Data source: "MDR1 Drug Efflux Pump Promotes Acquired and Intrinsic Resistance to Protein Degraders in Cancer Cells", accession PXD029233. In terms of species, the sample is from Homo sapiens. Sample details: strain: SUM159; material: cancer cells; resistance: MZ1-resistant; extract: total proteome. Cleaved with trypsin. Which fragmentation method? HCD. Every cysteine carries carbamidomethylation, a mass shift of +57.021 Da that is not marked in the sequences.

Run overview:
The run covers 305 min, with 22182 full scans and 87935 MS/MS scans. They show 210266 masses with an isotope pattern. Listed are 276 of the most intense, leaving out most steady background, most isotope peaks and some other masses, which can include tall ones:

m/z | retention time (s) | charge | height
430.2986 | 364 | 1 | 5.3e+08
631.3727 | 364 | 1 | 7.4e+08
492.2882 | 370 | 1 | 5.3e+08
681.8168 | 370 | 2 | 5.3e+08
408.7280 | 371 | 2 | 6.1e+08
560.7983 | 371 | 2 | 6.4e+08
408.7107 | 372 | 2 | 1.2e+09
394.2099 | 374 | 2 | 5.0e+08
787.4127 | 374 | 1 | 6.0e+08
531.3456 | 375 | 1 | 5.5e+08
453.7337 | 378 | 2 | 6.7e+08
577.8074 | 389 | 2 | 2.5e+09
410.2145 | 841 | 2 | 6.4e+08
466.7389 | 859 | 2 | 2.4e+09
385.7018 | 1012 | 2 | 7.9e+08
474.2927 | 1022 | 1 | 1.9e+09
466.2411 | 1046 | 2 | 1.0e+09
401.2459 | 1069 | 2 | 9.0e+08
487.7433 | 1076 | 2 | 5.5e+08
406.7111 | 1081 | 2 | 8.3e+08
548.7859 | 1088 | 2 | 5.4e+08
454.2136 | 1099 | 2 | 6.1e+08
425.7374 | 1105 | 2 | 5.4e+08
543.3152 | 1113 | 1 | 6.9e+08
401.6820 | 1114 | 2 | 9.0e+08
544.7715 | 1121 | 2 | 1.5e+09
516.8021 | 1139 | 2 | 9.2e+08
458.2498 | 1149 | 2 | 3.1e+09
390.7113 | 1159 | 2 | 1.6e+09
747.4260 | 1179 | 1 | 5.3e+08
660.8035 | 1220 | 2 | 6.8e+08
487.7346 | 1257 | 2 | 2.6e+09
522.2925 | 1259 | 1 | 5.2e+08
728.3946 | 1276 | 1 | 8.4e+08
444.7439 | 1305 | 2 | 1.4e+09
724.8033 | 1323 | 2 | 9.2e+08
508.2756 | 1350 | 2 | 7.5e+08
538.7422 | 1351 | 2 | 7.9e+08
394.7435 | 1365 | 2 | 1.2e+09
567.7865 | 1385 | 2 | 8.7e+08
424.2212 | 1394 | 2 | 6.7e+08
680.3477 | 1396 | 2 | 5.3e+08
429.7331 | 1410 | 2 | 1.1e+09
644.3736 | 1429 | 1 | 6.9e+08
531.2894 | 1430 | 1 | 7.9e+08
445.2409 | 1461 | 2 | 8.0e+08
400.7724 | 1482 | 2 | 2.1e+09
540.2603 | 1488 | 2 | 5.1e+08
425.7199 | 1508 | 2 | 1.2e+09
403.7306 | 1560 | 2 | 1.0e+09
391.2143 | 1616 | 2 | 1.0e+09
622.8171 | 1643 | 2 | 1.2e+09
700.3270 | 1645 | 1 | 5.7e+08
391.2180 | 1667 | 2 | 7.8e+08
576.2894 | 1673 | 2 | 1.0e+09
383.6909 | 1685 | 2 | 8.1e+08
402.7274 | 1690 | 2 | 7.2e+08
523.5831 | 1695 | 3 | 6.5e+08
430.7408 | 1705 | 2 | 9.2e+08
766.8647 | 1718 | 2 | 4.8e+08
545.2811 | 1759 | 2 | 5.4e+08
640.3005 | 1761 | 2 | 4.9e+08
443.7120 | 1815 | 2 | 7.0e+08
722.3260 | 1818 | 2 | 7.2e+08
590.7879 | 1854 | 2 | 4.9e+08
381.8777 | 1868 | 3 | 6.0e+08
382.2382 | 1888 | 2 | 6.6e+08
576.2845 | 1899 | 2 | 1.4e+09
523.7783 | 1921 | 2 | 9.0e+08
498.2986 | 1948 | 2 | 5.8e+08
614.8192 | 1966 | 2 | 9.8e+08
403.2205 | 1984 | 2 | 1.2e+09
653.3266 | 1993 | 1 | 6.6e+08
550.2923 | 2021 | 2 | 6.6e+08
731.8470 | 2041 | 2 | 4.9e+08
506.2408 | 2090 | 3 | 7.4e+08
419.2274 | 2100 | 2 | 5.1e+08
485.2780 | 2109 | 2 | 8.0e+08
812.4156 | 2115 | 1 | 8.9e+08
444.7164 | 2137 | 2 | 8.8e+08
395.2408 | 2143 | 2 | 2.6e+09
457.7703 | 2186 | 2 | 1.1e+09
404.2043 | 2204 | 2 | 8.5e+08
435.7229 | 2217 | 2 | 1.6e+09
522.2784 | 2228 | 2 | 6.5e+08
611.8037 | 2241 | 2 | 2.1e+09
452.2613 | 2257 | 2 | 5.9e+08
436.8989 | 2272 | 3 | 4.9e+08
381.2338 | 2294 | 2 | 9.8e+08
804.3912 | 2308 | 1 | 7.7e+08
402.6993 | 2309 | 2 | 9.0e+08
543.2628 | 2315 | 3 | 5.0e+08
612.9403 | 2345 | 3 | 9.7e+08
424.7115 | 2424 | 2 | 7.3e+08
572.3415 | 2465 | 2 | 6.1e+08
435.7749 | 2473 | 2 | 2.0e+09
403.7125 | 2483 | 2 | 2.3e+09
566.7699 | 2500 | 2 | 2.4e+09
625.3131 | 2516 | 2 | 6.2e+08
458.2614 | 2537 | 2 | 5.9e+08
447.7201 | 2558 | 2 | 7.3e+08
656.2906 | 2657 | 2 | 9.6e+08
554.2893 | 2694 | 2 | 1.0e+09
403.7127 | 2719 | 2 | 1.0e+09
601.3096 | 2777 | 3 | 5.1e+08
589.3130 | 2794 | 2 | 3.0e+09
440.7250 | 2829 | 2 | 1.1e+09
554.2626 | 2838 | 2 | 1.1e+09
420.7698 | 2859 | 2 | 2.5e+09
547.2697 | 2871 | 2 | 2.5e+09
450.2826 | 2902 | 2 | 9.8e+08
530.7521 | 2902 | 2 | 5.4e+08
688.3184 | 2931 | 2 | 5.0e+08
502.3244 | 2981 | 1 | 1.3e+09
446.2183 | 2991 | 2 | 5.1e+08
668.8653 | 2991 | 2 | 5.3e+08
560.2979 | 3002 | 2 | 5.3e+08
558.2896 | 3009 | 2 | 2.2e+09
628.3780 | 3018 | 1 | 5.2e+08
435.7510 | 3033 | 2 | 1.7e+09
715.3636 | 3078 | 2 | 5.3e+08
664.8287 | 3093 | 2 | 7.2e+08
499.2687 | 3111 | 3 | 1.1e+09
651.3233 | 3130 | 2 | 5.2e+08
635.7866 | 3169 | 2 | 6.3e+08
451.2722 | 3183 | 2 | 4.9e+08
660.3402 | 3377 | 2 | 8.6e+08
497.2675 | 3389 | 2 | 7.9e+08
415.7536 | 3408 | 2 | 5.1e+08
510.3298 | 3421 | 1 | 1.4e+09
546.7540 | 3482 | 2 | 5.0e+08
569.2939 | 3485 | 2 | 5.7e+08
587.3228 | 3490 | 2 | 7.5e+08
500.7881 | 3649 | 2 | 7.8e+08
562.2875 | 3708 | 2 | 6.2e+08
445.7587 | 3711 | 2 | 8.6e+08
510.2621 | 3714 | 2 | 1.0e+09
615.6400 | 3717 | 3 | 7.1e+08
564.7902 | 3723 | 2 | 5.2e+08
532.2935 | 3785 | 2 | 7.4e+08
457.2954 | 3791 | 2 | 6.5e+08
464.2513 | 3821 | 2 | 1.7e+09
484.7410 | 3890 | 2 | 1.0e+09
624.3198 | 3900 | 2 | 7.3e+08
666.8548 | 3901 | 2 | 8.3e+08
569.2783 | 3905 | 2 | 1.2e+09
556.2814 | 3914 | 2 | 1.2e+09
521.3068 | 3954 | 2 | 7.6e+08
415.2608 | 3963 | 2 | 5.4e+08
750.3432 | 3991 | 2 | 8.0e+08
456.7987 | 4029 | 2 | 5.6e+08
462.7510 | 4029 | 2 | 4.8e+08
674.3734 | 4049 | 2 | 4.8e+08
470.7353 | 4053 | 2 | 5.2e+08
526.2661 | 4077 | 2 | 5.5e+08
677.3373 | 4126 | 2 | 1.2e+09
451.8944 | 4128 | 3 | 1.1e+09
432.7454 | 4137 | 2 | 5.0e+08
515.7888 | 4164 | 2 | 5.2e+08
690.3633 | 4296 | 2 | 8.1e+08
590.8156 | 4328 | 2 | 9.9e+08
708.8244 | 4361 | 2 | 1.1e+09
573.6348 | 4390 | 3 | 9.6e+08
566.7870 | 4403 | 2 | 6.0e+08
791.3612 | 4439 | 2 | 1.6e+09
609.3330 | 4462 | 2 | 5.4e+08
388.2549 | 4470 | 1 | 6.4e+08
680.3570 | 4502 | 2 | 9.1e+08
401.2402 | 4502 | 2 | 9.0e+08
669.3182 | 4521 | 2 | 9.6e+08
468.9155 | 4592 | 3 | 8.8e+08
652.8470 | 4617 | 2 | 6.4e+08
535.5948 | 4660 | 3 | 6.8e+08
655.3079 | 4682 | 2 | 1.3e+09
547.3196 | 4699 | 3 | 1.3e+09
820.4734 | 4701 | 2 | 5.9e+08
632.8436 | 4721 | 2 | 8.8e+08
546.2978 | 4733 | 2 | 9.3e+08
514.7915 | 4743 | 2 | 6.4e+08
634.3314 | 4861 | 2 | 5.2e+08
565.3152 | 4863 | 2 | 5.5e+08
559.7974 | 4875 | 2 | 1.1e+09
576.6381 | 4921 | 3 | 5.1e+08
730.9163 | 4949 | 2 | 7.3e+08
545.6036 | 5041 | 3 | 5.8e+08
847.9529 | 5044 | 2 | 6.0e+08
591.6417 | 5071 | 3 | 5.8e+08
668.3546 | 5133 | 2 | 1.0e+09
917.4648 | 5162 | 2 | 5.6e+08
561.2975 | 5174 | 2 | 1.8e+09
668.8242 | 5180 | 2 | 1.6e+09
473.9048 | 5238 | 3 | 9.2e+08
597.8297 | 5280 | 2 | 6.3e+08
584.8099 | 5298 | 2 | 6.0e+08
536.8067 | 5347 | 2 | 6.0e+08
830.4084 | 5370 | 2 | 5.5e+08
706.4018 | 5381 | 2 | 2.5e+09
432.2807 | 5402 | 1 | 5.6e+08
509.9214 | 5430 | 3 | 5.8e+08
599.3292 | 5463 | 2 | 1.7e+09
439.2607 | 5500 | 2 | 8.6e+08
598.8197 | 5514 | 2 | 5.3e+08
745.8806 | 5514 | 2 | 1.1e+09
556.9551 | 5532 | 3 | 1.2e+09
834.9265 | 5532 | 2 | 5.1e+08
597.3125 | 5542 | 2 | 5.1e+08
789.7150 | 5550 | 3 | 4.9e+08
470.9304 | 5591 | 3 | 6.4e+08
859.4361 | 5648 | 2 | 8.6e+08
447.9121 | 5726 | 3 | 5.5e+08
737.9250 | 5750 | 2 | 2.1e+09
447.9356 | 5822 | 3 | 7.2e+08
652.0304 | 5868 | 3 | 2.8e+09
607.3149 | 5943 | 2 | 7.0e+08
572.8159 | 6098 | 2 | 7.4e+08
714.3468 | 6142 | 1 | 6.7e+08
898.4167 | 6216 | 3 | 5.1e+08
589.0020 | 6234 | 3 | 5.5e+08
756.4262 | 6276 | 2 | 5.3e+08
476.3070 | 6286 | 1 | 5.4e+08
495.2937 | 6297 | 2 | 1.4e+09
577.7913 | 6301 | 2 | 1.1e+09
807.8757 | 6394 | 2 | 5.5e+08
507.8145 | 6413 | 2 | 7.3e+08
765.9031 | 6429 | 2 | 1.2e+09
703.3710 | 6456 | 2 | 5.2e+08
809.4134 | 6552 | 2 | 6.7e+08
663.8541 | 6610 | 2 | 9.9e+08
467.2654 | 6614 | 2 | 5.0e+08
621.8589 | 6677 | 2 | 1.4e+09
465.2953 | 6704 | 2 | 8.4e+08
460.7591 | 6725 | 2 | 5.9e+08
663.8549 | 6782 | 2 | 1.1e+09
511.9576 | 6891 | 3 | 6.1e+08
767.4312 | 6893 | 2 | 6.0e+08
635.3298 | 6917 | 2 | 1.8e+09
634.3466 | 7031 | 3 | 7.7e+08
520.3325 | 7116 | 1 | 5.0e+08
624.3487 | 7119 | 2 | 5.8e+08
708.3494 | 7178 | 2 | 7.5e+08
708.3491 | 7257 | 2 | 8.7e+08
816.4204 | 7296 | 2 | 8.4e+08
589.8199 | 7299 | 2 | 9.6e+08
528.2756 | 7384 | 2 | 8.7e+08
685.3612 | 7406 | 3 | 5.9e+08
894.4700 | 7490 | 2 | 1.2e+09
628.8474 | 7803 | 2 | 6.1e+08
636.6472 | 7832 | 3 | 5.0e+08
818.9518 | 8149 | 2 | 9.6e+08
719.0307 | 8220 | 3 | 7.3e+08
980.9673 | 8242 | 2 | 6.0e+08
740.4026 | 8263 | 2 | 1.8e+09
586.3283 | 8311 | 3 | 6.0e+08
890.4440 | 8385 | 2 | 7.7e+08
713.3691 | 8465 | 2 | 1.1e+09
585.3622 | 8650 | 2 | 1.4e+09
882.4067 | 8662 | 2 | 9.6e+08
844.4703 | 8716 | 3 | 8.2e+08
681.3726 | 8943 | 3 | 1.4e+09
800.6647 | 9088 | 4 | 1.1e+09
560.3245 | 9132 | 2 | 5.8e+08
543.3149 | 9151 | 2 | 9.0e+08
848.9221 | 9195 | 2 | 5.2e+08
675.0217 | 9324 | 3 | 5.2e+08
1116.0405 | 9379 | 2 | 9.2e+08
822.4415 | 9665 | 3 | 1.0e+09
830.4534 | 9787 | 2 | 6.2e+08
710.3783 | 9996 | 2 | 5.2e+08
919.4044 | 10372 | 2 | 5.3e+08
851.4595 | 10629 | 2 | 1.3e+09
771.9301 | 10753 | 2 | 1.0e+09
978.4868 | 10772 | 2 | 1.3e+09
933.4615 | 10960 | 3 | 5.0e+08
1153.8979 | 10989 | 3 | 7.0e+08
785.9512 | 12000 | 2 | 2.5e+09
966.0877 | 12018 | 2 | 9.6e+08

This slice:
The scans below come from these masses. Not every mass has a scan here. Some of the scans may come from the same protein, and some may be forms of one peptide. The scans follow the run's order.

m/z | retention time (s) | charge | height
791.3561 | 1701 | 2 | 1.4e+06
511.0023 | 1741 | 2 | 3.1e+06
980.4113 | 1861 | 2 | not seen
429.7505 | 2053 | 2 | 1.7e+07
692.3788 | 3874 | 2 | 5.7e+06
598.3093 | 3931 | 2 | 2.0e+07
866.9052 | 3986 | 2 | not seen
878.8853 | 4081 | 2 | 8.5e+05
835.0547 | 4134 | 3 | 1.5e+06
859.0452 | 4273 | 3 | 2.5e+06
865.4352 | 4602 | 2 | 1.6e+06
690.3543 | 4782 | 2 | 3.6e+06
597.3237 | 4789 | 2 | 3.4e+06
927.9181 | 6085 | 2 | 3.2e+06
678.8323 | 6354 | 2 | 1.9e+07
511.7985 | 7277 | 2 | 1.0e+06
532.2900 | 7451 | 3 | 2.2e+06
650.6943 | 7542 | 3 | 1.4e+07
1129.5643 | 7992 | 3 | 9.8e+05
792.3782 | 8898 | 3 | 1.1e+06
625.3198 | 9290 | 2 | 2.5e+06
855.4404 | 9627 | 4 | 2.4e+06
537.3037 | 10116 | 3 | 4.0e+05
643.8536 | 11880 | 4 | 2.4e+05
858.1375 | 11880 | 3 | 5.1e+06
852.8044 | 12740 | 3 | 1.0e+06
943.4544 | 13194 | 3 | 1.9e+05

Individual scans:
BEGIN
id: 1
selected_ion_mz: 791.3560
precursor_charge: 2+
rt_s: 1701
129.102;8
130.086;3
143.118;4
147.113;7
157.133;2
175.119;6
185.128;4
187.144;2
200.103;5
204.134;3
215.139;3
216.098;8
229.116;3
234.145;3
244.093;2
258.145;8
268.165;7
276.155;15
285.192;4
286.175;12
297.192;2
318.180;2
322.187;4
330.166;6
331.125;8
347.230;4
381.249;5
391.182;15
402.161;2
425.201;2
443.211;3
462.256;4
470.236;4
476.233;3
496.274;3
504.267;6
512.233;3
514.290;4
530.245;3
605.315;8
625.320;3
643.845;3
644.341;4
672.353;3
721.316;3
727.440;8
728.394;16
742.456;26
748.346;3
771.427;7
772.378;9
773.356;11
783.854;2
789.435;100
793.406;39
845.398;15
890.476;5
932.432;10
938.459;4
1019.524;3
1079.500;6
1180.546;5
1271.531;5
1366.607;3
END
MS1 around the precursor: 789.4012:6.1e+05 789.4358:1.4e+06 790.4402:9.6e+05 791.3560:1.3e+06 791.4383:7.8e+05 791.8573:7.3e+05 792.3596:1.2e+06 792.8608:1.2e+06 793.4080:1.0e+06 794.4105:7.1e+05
Candidates:
1) SQDATFSPGSEQAEK - 0.99
Labelled peaks: 147.113 -> y1, 276.155 -> y2, 748.346 -> y7, 845.398 -> y8, 932.432 -> y9, 1079.500 -> y10, 1180.546 -> y11, 1366.607 -> y13, 216.098 -> b2, 331.125 -> b3, 402.161 -> b4, 129.102 -> y1-H2O, 130.086 -> y1-NH3, 258.145 -> y2-H2O, 330.166 -> y3-NH3

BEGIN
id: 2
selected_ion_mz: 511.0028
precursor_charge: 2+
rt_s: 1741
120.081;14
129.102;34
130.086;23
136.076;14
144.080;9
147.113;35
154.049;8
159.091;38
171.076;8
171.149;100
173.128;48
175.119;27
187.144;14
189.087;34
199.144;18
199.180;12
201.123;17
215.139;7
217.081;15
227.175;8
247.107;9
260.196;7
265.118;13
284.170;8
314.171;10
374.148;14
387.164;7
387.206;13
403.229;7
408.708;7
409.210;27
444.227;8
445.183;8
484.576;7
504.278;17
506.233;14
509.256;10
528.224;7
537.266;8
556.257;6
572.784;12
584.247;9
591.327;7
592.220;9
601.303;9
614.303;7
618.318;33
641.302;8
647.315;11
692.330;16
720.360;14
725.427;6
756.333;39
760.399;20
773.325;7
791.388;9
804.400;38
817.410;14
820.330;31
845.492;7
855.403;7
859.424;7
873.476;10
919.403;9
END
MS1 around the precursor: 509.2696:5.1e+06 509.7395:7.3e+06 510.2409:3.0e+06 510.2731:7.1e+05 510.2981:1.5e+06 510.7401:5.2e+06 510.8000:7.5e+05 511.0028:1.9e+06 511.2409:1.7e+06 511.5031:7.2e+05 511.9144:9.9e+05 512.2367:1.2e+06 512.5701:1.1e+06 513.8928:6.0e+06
Candidates: no confident match

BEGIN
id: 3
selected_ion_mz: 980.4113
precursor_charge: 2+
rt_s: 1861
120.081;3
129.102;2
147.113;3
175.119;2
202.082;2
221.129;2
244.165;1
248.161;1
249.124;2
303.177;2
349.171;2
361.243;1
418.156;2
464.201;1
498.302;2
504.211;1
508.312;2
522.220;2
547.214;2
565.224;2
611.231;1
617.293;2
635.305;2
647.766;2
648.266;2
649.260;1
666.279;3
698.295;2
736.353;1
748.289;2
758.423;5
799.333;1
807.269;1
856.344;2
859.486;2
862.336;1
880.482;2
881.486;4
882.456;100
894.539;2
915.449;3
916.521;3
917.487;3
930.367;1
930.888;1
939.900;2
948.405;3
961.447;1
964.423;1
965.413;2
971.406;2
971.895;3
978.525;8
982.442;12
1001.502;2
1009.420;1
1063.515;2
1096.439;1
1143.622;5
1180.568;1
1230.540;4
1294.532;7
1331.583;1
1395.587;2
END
Candidates:
1) FTNSDTPTSFNHM(ox)DSDK - 0.99
Labelled peaks: 147.113 -> y1, 349.171 -> y3, 464.201 -> y4, 611.231 -> y5, 748.289 -> y6, 862.336 -> y7, 1009.420 -> y8, 1096.439 -> y9, 1294.532 -> y11, 647.766 -> y11++, 1395.587 -> y12, 698.295 -> y12++, 799.333 -> y14++, 856.344 -> y15++, 249.124 -> b2, 565.224 -> b5, 666.279 -> b6, 129.102 -> y1-H2O, 1230.540 -> y11-CH4SO, 547.214 -> b5-H2O, 648.266 -> b6-H2O, 1331.583 -> b12-H2O, 221.129 -> a2, 948.405 -> precursor-CH4SO++, 971.406 -> precursor-H2O++, 971.895 -> precursor-NH3++, 120.081 -> imm(F)

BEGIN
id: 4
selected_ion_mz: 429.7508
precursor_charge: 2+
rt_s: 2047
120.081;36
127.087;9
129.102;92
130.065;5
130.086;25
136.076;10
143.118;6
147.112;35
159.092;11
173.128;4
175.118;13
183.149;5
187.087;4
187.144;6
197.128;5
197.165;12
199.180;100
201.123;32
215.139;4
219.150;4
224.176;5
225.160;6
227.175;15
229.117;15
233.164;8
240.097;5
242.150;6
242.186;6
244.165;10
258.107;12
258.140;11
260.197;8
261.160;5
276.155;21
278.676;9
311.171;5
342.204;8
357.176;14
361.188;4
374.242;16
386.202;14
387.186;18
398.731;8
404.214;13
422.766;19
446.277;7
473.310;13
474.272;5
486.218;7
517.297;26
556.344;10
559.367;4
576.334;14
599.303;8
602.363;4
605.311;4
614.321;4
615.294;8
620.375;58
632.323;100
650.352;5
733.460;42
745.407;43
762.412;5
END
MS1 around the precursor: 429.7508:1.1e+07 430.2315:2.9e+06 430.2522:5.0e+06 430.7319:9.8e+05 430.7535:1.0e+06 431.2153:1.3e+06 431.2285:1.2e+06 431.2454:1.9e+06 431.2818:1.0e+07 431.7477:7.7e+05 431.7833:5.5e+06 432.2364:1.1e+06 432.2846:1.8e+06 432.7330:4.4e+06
Candidates:
1) IIDIQEK - 0.90
Labelled peaks: 147.112 -> y1, 276.155 -> y2, 404.214 -> y3, 517.297 -> y4, 632.323 -> y5, 745.407 -> y6, 227.175 -> b2, 342.204 -> b3, 129.102 -> y1-H2O, 130.086 -> y1-NH3, 386.202 -> y3-H2O, 387.186 -> y3-NH3, 615.294 -> y5-NH3, 199.180 -> a2, 201.123 -> ID-CO internal, 229.117 -> ID internal, 240.097 -> QE-H2O internal, 242.150 -> IQ internal, 258.107 -> QE internal, 357.176 -> DIQ internal, 486.218 -> DIQE internal

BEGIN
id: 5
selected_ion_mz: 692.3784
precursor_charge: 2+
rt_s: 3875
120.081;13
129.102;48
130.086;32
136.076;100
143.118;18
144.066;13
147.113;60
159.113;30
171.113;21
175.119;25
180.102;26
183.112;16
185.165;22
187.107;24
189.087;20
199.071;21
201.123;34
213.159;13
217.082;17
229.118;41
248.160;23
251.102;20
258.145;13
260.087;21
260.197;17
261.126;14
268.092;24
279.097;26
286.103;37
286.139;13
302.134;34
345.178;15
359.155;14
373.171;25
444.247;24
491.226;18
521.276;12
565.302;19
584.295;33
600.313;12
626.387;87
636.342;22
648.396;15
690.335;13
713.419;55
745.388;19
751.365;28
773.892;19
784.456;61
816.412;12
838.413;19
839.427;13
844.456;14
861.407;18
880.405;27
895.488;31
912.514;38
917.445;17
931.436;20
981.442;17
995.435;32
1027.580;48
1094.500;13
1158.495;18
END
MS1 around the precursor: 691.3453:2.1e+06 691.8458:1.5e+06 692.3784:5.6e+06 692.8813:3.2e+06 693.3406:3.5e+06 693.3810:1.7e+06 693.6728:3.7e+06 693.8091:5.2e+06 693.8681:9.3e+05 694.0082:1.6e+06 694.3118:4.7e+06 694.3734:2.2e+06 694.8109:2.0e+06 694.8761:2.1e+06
Candidates:
1) VSDGLQASPPATLK - 0.99
Labelled peaks: 147.113 -> y1, 260.197 -> y2, 626.387 -> y6, 713.419 -> y7, 784.456 -> y8, 912.514 -> y9, 187.107 -> b2, 302.134 -> b3, 359.155 -> b4, 129.102 -> y1-H2O, 130.086 -> y1-NH3, 895.488 -> y9-NH3, 159.113 -> a2, 260.087 -> SDG internal, 286.139 -> DGL internal, 373.171 -> SDGL internal

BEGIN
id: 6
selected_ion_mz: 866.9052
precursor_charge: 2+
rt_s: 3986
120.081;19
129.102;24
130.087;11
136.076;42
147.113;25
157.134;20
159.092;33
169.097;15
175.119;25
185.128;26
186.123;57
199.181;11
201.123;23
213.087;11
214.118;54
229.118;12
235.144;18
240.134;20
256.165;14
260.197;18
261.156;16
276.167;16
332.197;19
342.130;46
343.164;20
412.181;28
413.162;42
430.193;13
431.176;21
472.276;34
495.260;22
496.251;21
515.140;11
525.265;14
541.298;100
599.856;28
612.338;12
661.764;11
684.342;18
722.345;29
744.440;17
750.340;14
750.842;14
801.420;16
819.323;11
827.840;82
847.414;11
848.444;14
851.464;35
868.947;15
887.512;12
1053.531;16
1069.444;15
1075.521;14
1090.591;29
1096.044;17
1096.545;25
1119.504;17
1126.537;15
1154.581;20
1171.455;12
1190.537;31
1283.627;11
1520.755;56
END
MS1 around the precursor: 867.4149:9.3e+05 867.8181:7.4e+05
Candidates:
1) NVESIAEQM(ox)ENPDLK - 0.99
Labelled peaks: 147.113 -> y1, 260.197 -> y2, 472.276 -> y4, 1119.504 -> y9, 1190.537 -> y10, 214.118 -> b2, 343.164 -> b3, 430.193 -> b4, 129.102 -> y1-H2O, 130.087 -> y1-NH3, 1126.537 -> y10-CH4SO, 412.181 -> b4-H2O, 413.162 -> b4-NH3, 525.265 -> b5-H2O, 186.123 -> a2

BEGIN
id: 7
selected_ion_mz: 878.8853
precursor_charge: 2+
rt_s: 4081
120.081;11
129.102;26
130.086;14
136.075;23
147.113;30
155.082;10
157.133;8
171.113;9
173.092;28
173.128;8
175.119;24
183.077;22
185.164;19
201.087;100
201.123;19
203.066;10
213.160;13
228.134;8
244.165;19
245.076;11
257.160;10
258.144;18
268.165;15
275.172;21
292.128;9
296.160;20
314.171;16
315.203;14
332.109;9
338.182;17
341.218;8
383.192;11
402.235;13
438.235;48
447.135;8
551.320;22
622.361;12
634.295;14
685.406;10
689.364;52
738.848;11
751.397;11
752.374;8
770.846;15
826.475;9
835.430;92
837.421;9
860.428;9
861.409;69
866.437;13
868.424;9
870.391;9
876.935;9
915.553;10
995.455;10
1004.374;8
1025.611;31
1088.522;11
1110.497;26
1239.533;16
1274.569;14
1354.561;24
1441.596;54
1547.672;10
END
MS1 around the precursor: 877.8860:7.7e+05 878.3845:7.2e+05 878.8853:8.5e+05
Candidates:
1) EAISDEDEDEALYQK picked at isotope +2 - 0.99
Labelled peaks: 147.113 -> y1, 275.172 -> y2, 438.235 -> y3, 551.320 -> y4, 622.361 -> y5, 751.397 -> y6, 1110.497 -> y9, 1239.533 -> y10, 1354.561 -> y11, 1441.596 -> y12, 201.087 -> b2, 314.171 -> b3, 1004.374 -> b9, 129.102 -> y1-H2O, 130.086 -> y1-NH3, 257.160 -> y2-H2O, 258.144 -> y2-NH3, 183.077 -> b2-H2O, 296.160 -> b3-H2O, 383.192 -> b4-H2O, 173.092 -> a2, 173.128 -> IS-CO internal, 201.123 -> IS internal, 203.066 -> SD internal, 245.076 -> DE internal, 292.128 -> YQ internal, 332.109 -> SDE internal, 447.135 -> SDED internal, 136.075 -> imm(Y)

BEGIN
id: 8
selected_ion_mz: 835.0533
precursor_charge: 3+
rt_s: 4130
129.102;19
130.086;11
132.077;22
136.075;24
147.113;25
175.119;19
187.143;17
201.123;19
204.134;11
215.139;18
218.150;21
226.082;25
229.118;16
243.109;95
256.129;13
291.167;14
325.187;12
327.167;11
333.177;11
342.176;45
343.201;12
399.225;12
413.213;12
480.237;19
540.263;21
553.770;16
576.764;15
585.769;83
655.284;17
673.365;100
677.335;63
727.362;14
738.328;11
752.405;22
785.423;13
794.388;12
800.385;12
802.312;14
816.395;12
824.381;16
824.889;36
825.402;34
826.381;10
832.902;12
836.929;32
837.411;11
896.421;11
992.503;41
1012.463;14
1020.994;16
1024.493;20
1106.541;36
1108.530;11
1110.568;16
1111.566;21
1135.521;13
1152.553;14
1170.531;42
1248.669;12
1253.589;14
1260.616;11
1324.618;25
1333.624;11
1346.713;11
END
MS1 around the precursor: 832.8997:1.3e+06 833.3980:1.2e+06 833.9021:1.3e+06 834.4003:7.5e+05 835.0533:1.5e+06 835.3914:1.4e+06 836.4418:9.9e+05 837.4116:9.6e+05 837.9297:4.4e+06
Candidates:
1) IPYQSPVSSSESAPGTIM(ox)N(deam)GHGGGR - 0.85
Labelled peaks: 175.119 -> y1, 540.263 -> y6, 655.284 -> y7, 1170.531 -> y12, 585.769 -> y12++, 785.423 -> b7, 1333.624 -> b13, 738.328 -> y8-CH4SO, 553.770 -> y12-CH4SO++, 576.764 -> y12-H2O++, 136.075 -> imm(Y)

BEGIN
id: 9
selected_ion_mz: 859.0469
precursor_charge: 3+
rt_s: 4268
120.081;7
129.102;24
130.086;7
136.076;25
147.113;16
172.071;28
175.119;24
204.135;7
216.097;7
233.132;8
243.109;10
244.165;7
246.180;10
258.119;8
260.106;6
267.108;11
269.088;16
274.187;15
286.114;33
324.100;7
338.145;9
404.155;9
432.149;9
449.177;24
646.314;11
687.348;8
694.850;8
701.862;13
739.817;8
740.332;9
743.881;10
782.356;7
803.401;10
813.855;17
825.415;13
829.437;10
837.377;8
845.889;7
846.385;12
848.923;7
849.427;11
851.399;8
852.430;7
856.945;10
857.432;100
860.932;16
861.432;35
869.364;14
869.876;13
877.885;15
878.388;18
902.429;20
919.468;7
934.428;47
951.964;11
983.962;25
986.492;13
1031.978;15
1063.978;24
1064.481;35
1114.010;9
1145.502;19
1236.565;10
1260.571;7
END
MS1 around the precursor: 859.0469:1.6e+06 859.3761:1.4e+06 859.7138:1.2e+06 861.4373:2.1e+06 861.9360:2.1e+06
Candidates:
1) NGNYCVLQM(ox)DQSYKPDENEVR - 0.99
Labelled peaks: 175.119 -> y1, 274.187 -> y2, 646.314 -> y5, 986.492 -> y8, 740.332 -> y12++, 813.855 -> y13++, 877.885 -> y14++, 934.428 -> y15++, 983.962 -> y16++, 1063.978 -> y17++, 1145.502 -> y18++, 172.071 -> b2, 286.114 -> b3, 449.177 -> b4, 845.889 -> y14-CH4SO++, 869.364 -> y14-NH3++, 902.429 -> y15-CH4SO++, 951.964 -> y16-CH4SO++, 1031.978 -> y17-CH4SO++, 269.088 -> b3-NH3, 432.149 -> b4-NH3, 258.119 -> a3, 136.076 -> imm(Y), 846.385 -> y14-CH4SO++ iso1, 878.388 -> y14++ iso1, 1064.481 -> y17++ iso1

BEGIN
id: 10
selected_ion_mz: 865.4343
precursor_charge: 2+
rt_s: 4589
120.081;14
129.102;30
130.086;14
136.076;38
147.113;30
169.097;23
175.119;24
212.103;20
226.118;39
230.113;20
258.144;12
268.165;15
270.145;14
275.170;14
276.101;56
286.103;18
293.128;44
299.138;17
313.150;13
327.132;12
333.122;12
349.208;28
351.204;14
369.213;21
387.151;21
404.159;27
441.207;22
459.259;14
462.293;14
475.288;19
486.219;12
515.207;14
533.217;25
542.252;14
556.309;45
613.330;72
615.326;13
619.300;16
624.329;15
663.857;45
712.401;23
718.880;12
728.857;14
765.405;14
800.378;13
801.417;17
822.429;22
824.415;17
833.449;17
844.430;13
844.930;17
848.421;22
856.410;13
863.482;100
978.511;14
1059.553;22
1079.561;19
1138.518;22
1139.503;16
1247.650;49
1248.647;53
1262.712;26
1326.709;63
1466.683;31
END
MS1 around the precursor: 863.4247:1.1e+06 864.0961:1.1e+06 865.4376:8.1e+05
Candidates:
1) AGM(ox)QPGLTM(ox)VVGPPGTGK - 0.99
Labelled peaks: 147.113 -> y1, 459.259 -> y5, 556.309 -> y6, 613.330 -> y7, 712.401 -> y8, 1059.553 -> y11, 615.326 -> y13++, 1326.709 -> y14, 663.857 -> y14++, 276.101 -> b3, 404.159 -> b4, 129.102 -> y1-H2O, 130.086 -> y1-NH3, 1262.712 -> y14-CH4SO, 718.880 -> y15-H2O++, 212.103 -> b3-CH4SO, 268.165 -> PGL internal, 313.150 -> PGTG internal, 333.122 -> GM(ox)Q internal, 351.204 -> VGPP internal, 369.213 -> PGLT internal

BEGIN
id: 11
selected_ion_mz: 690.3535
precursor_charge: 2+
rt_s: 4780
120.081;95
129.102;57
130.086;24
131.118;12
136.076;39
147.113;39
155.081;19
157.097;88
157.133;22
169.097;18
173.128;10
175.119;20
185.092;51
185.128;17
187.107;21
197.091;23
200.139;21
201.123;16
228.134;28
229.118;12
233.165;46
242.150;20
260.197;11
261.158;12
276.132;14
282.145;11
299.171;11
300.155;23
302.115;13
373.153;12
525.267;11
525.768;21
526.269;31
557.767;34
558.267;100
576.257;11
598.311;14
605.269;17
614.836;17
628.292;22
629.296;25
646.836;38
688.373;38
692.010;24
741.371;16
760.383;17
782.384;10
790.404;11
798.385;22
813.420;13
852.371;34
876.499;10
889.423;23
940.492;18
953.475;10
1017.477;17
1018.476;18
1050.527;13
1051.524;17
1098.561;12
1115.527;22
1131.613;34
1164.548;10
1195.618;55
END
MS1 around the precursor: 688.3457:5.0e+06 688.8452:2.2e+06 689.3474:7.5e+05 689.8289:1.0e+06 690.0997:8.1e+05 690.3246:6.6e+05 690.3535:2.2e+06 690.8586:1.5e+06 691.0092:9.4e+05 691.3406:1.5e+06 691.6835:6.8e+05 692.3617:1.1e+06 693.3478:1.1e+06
Candidates:
1) SPPSAGYLVM(ox)VSR - 0.90
Labelled peaks: 175.119 -> y1, 940.492 -> y8, 1098.561 -> y10, 1195.618 -> y11, 598.311 -> y11++, 646.836 -> y12++, 185.092 -> b2, 282.145 -> b3, 876.499 -> y8-CH4SO, 1131.613 -> y11-CH4SO, 614.836 -> y12-CH4SO++, 157.097 -> a2, 136.076 -> imm(Y)

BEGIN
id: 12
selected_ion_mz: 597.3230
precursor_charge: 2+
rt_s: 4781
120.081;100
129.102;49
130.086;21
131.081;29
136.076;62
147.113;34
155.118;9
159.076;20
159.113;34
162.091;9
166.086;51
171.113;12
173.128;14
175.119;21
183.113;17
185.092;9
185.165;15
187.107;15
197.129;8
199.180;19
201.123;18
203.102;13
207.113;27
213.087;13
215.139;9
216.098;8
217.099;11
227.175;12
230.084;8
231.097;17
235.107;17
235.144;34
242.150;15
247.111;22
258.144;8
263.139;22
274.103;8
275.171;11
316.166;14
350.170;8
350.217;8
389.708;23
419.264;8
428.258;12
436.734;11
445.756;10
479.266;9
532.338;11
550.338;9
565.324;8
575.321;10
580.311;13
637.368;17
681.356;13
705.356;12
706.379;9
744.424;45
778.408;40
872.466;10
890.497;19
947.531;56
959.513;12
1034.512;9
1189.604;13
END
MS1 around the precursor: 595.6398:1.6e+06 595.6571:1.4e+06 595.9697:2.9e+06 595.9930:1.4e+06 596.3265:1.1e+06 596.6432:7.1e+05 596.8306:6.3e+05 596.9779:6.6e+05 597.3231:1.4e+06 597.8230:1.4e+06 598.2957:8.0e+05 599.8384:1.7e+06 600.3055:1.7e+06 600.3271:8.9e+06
Candidates:
1) VM(ox)GPGVSYLVR - 0.99
Labelled peaks: 175.119 -> y1, 550.338 -> y4, 637.368 -> y5, 890.497 -> y8, 445.756 -> y8++, 947.531 -> y9, 247.111 -> b2, 183.113 -> b2-CH4SO, 580.311 -> b7-CH4SO, 565.324 -> precursor-CH4SO++, 136.076 -> imm(Y)

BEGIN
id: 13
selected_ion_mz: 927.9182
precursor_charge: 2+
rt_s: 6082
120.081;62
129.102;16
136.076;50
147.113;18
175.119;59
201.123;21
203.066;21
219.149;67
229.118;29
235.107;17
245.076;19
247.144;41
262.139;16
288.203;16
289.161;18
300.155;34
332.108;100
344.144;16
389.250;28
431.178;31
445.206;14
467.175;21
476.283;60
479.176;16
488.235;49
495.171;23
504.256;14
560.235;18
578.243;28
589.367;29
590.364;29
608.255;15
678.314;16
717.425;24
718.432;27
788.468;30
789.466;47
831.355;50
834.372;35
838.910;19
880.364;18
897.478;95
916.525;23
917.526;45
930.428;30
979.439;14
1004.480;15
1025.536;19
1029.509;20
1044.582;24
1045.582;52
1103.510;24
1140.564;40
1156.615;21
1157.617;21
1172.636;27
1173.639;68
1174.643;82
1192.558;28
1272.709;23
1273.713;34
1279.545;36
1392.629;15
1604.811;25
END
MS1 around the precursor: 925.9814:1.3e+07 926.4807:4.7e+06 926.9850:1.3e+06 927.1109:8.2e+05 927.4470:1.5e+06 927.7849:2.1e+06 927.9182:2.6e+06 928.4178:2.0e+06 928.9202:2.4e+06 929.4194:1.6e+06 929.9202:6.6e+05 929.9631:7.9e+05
Candidates:
1) EVAYLGNEVSDEECLK - 0.90
Labelled peaks: 147.113 -> y1, 678.314 -> y5, 880.364 -> y7, 979.439 -> y8, 1279.545 -> y11, 1392.629 -> y12, 229.118 -> b2, 300.155 -> b3, 129.102 -> y1-H2O, 445.206 -> b4-H2O, 201.123 -> a2, 136.076 -> imm(Y)

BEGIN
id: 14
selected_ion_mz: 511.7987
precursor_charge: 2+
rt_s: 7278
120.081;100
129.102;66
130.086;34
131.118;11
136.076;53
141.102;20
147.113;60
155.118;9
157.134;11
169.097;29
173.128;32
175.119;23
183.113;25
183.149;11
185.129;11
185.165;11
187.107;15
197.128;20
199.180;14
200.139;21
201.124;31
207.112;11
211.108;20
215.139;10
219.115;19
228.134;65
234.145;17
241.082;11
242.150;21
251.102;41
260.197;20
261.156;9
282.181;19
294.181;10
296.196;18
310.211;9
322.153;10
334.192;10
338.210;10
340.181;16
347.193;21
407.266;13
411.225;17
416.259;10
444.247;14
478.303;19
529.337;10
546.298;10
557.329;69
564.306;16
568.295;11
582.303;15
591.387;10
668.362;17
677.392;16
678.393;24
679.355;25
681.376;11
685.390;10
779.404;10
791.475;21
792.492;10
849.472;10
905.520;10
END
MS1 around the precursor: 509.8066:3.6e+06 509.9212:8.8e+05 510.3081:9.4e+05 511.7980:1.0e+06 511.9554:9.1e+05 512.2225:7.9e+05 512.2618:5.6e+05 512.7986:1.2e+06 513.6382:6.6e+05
Candidates:
1) (pyro)-QLIQPIAEK - 0.99
Labelled peaks: 147.113 -> y1, 347.193 -> y3, 557.329 -> y5, 685.390 -> y6, 338.210 -> b3, 129.102 -> y1-H2O, 130.086 -> y1-NH3, 668.362 -> y6-NH3, 334.192 -> y6-H2O++, 207.112 -> b2-H2O, 546.298 -> b5-NH3, 197.128 -> a2, 310.211 -> a3, 282.181 -> PIA internal, 411.225 -> PIAE internal
Likely interfering peptide: KVESLQEEIAFLK (3+, m/z 511.96): 260.197 -> y2, 407.266 -> y3, 444.247 -> b4, 478.303 -> y4, 591.387 -> y5, 849.472 -> y7

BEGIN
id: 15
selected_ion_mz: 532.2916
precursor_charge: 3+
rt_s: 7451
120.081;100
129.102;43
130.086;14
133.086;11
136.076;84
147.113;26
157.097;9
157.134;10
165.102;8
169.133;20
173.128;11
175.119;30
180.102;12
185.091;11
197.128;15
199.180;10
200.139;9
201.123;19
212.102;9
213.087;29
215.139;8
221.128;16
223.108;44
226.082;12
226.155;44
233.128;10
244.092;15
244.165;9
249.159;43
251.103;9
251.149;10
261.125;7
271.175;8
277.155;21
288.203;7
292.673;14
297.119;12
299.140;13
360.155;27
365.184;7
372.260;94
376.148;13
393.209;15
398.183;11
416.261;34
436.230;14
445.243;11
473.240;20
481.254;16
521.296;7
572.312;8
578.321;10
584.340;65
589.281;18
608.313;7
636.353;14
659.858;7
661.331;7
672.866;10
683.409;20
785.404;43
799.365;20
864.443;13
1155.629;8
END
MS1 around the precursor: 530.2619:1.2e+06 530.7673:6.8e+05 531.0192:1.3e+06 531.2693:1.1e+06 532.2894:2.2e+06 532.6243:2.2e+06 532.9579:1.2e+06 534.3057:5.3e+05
Candidates:
1) IYYPDFIVPDPKK - 0.99
Labelled peaks: 147.113 -> y1, 372.260 -> y3, 584.340 -> y5, 292.673 -> y5++, 683.409 -> y6, 578.321 -> y10++, 659.858 -> y11++, 277.155 -> b2, 799.365 -> b6, 129.102 -> y1-H2O, 130.086 -> y1-NH3, 249.159 -> a2, 169.133 -> VP-CO internal, 185.091 -> PD-CO internal, 197.128 -> VP internal, 213.087 -> PD internal, 226.155 -> PK internal, 233.128 -> YP-CO internal, 261.125 -> YP internal, 360.155 -> PDF internal, 376.148 -> YPD internal, 473.240 -> PDFI internal, 572.312 -> PDFIV internal, 120.081 -> imm(F), 136.076 -> imm(Y)

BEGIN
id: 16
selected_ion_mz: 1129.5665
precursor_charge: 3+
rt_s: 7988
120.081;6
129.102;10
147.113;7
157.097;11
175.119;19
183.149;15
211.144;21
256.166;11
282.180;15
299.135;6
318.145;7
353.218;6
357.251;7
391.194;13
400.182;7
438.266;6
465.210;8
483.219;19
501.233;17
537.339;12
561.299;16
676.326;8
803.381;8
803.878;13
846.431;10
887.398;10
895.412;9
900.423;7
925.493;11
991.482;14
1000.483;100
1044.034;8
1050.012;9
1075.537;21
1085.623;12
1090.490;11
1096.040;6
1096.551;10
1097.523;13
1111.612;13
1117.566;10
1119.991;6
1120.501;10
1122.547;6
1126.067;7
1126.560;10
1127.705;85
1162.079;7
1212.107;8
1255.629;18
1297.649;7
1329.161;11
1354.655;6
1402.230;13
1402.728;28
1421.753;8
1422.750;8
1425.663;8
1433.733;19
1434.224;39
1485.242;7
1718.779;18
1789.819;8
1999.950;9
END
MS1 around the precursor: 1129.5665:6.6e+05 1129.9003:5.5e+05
Candidates:
1) TGTGTTPLFSTATPGYTM(ox)ASGSVYSPPTRPLPR picked at isotope +1 - 0.50
2) TGTGTTPLFSTATP(ox)GYTMASGSVYSPPTRPLPR picked at isotope +1 - 0.05
The fragments leave the site open.
Labelled peaks (best match): 175.119 -> y1, 1075.537 -> y20++, 1126.067 -> y21++, 1212.107 -> y23++, 1255.629 -> y24++, 1329.161 -> y25++, 1434.224 -> y27++, 1402.230 -> y27-CH4SO++, 299.135 -> b4-H2O, 400.182 -> b5-H2O, 501.233 -> b6-H2O, 1117.566 -> b12-H2O, 120.081 -> imm(F), 1126.560 -> y21++ iso1, 1402.728 -> y27-CH4SO++ iso1

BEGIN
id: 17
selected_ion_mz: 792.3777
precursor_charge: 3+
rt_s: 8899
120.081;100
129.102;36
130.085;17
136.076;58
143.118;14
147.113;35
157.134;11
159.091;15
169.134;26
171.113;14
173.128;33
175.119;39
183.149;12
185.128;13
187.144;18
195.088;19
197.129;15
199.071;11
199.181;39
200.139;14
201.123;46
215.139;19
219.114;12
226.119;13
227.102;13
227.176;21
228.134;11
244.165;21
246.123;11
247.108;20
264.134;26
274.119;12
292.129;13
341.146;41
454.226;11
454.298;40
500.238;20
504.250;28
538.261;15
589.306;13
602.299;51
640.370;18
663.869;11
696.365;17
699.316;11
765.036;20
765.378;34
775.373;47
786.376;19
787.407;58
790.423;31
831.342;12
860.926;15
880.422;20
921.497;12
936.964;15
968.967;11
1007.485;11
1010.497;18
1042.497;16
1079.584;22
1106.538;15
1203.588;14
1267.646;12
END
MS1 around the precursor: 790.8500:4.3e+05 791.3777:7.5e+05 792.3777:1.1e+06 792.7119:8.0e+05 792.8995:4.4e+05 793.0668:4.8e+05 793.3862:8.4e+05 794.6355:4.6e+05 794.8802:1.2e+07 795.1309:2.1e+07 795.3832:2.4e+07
Candidates:
1) QYFSEM(ox)PWLAVPYTDEARR - 0.90
Labelled peaks: 175.119 -> y1, 1007.485 -> y8, 504.250 -> y8++, 589.306 -> y10++, 787.407 -> y13++, 860.926 -> y14++, 968.967 -> y16++, 1042.497 -> y17++, 292.129 -> b2, 936.964 -> y16-CH4SO++, 1010.497 -> y17-CH4SO++, 274.119 -> b2-H2O, 264.134 -> a2, 786.376 -> precursor-H2O+++, 120.081 -> imm(F), 136.076 -> imm(Y), 159.091 -> imm(W)

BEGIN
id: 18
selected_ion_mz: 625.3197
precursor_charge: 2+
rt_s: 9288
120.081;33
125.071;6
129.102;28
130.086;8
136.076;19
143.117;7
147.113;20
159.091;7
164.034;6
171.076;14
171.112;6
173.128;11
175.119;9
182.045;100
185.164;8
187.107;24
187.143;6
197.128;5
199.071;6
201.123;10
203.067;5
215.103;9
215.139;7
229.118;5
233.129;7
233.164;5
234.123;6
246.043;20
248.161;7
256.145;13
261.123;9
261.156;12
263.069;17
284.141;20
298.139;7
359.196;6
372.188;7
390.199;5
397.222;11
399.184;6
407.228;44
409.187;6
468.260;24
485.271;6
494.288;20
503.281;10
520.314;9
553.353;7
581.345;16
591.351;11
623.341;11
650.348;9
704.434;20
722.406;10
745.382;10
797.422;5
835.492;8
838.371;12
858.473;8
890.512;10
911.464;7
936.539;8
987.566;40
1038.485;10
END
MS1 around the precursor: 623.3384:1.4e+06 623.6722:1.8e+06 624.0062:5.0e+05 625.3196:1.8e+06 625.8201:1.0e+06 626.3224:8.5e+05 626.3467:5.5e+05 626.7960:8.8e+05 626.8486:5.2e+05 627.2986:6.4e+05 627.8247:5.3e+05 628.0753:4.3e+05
Candidates:
1) DM(ox)PWLALPYK - 0.99
Labelled peaks: 147.113 -> y1, 407.228 -> y3, 520.314 -> y4, 591.351 -> y5, 704.434 -> y6, 890.512 -> y7, 987.566 -> y8, 494.288 -> y8++, 263.069 -> b2, 129.102 -> y1-H2O, 130.086 -> y1-NH3, 390.199 -> y3-NH3, 503.281 -> y4-NH3, 199.071 -> b2-CH4SO, 397.222 -> PWL internal, 468.260 -> PWLA internal, 581.345 -> PWLAL internal, 136.076 -> imm(Y), 159.091 -> imm(W)

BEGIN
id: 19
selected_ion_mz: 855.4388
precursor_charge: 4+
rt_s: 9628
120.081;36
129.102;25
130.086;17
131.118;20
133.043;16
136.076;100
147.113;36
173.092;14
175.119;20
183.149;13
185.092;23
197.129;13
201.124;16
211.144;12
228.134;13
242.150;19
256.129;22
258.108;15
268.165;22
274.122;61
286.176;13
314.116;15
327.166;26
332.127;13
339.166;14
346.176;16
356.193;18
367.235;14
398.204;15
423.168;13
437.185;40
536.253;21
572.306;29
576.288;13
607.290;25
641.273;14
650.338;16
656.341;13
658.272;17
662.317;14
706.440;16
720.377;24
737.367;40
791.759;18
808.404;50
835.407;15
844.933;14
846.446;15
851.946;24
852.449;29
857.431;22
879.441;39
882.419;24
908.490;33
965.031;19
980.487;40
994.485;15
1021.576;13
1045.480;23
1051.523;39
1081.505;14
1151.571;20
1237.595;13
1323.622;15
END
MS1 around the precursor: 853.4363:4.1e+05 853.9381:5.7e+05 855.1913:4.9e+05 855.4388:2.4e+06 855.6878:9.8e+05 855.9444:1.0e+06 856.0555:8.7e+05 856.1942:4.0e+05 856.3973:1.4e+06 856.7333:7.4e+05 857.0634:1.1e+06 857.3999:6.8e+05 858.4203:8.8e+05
Candidates:
1) LPEADDIQYPSM(ox)LLLTADHDDRVVPLHSLK picked at isotope +1 - 0.90
Labelled peaks: 147.113 -> y1, 851.946 -> y15++, 908.490 -> y16++, 965.031 -> y17++, 1021.576 -> y18++, 791.759 -> y21+++, 211.144 -> b2, 641.273 -> b6, 882.419 -> b8, 1045.480 -> b9, 129.102 -> y1-H2O, 130.086 -> y1-NH3, 183.149 -> a2, 268.165 -> LTA-H2O internal, 286.176 -> LTA internal, 314.116 -> PSM(ox)-H2O internal, 332.127 -> PSM(ox) internal, 136.076 -> imm(Y), 852.449 -> y15++ iso1

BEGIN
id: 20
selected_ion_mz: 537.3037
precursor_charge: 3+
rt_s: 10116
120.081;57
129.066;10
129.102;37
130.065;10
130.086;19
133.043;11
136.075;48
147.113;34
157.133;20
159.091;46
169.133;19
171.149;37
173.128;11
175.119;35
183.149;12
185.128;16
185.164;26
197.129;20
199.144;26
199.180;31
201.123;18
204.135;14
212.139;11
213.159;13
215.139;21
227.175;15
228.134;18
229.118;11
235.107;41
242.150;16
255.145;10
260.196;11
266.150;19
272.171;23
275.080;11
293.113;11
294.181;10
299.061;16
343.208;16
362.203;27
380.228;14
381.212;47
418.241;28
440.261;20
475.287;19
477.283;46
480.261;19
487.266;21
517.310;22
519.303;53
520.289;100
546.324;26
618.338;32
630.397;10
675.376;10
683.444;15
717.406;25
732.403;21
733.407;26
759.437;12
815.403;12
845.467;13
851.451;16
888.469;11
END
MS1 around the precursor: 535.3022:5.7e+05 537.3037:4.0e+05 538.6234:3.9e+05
Candidates: no reliable match

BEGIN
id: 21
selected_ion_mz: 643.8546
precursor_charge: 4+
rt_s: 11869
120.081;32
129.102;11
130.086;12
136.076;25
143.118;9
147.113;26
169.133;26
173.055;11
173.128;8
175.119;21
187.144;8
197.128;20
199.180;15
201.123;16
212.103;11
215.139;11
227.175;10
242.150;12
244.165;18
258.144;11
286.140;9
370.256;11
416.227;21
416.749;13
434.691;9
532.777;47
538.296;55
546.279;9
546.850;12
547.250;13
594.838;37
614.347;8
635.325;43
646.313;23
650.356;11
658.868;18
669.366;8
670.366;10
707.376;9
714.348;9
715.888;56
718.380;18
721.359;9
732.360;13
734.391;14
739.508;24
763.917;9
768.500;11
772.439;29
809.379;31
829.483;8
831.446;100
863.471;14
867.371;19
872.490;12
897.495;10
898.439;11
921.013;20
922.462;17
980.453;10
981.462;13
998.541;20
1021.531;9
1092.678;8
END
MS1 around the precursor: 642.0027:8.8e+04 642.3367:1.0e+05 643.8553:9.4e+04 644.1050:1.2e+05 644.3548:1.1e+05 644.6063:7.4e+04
Candidates:
1) QLTEM(ox)LPSILNQLGADSLTSLRR - 0.90
Labelled peaks: 175.119 -> y1, 538.296 -> y10++, 594.838 -> y11++, 658.868 -> y12++, 715.888 -> y13++, 872.490 -> y16++, 921.013 -> y17++, 614.347 -> y17+++, 242.150 -> b2, 732.360 -> b6, 650.356 -> y12-NH3++, 707.376 -> y13-NH3++, 763.917 -> y14-NH3++, 714.348 -> b6-H2O, 898.439 -> b8-H2O

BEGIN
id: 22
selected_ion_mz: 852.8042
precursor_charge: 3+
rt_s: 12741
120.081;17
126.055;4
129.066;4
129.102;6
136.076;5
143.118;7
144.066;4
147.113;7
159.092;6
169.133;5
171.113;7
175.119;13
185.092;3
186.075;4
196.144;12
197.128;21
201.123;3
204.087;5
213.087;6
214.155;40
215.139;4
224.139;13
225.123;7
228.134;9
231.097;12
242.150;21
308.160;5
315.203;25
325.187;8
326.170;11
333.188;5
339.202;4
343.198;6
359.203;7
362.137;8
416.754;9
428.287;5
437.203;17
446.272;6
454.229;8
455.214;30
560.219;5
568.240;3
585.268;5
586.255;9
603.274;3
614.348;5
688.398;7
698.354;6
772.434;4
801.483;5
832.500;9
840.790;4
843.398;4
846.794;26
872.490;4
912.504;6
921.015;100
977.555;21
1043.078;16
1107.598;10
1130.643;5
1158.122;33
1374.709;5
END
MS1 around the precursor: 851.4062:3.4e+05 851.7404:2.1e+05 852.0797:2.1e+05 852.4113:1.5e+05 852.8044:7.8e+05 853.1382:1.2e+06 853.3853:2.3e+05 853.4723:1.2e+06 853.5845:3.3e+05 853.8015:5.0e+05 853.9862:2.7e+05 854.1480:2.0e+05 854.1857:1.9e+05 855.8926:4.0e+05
Relative to scan 21, this peptide measures about 16.00 Da lighter. The peaks in common include that scan's b2, y1, y16++ and y17++.
Candidates:
1) QLTEMLPSILNQLGADSLTSLRR - 0.90
Labelled peaks: 175.119 -> y1, 832.500 -> y7, 416.754 -> y7++, 772.434 -> y14++, 872.490 -> y16++, 921.015 -> y17++, 977.555 -> y18++, 1043.078 -> y19++, 1107.598 -> y20++, 1158.122 -> y21++, 242.150 -> b2, 343.198 -> b3, 603.274 -> b5, 912.504 -> y17-NH3++, 224.139 -> b2-H2O, 225.123 -> b2-NH3, 325.187 -> b3-H2O, 326.170 -> b3-NH3, 454.229 -> b4-H2O, 455.214 -> b4-NH3, 585.268 -> b5-H2O, 586.255 -> b5-NH3, 698.354 -> b6-H2O, 214.155 -> a2, 315.203 -> a3, 846.794 -> precursor-H2O+++, 129.066 -> GA internal, 143.118 -> LG-CO internal, 171.113 -> LG internal, 185.092 -> PS internal, 197.128 -> LT-H2O internal, 201.123 -> SI internal, 213.087 -> TE-H2O internal, 215.139 -> LT internal, 228.134 -> LN internal, 231.097 -> TE internal, 362.137 -> TEM internal

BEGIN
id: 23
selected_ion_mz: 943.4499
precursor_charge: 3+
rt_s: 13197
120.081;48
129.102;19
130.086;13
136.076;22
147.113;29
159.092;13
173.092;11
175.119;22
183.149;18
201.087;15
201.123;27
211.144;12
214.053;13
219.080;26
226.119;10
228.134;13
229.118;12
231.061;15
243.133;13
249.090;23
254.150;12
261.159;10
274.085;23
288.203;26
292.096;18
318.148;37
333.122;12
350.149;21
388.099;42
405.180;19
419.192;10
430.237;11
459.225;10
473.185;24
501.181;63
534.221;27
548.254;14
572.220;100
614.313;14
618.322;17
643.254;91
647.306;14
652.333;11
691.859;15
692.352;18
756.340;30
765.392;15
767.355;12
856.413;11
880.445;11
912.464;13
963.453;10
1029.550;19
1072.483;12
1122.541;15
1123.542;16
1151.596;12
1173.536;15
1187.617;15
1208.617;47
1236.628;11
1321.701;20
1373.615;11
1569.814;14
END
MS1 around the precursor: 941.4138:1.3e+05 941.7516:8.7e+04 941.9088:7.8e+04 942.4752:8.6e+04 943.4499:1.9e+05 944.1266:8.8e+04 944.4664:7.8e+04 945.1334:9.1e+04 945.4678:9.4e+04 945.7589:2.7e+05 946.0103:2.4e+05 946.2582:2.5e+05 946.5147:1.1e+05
Candidates:
1) TM(ox)PIGPDVSLENLAAETCFFSGADLR picked at isotope +1 - 0.85
Labelled peaks: 175.119 -> y1, 288.203 -> y2, 618.322 -> y6, 765.392 -> y7, 912.464 -> y8, 1072.483 -> y9, 1173.536 -> y10, 1373.615 -> y12, 249.090 -> b2, 459.225 -> b4, 318.148 -> a3, 120.081 -> imm(F)

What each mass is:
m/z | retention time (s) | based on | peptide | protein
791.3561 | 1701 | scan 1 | SQDATFSPGSEQAEK | ZC3HC1
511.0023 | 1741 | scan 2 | no label | -
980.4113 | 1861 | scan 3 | FTNSDTPTSFNHM(ox)DSDK | TOR1AIP2
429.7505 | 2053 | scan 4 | IIDIQEK | -
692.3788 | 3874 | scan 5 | VSDGLQASPPATLK | CSPG4
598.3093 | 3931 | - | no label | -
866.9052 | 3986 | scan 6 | NVESIAEQM(ox)ENPDLK | SIRT1
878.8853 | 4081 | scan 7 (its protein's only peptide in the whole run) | EAISDEDEDEALYQK picked at isotope +2 | TANGO6 (rests on one peptide)
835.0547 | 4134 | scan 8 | IPYQSPVSSSESAPGTIM(ox)N(deam)GHGGGR | UBAP2
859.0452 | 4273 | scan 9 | NGNYCVLQM(ox)DQSYKPDENEVR | ATIC
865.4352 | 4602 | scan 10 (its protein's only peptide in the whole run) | AGM(ox)QPGLTM(ox)VVGPPGTGK | AQR (rests on one peptide)
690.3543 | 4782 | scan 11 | SPPSAGYLVM(ox)VSR | CSPG4
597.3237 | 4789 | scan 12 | VM(ox)GPGVSYLVR | SHC1
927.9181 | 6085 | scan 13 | EVAYLGNEVSDEECLK | CMAS
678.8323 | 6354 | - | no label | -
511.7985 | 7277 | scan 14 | (pyro)-QLIQPIAEK | NXN
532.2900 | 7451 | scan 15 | IYYPDFIVPDPKK | LIG3
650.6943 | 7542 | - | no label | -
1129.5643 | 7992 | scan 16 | TGTGTTPLFSTATPGYTM(ox)ASGSVYSPPTRPLPR picked at isotope +1 (uncertain) | TENM3, if the peptide is right
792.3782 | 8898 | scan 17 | QYFSEM(ox)PWLAVPYTDEARR | NXN
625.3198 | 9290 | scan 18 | DM(ox)PWLALPYK | NXN
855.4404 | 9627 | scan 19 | LPEADDIQYPSM(ox)LLLTADHDDRVVPLHSLK picked at isotope +1 | PREP
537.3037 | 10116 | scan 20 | no label | -
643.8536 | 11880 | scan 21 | QLTEM(ox)LPSILNQLGADSLTSLRR | BTF3
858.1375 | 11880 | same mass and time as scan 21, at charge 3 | QLTEM(ox)LPSILNQLGADSLTSLRR | BTF3
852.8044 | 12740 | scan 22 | QLTEMLPSILNQLGADSLTSLRR | BTF3
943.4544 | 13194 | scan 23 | TM(ox)PIGPDVSLENLAAETCFFSGADLR picked at isotope +1 | AFG2B

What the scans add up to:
- Scans 5 and 11: 2 peptides of Chondroitin sulfate proteoglycan 4 (CSPG4, Q6UVK1). These scans cover residues 642-655 and 1280-1292 of its 2322 residues.
- Scans 14, 17 and 18: 3 peptides of Nucleoredoxin (NXN, Q6DKJ4). These scans cover residues 106-115, 245-263 and 346-354 of its 435 residues.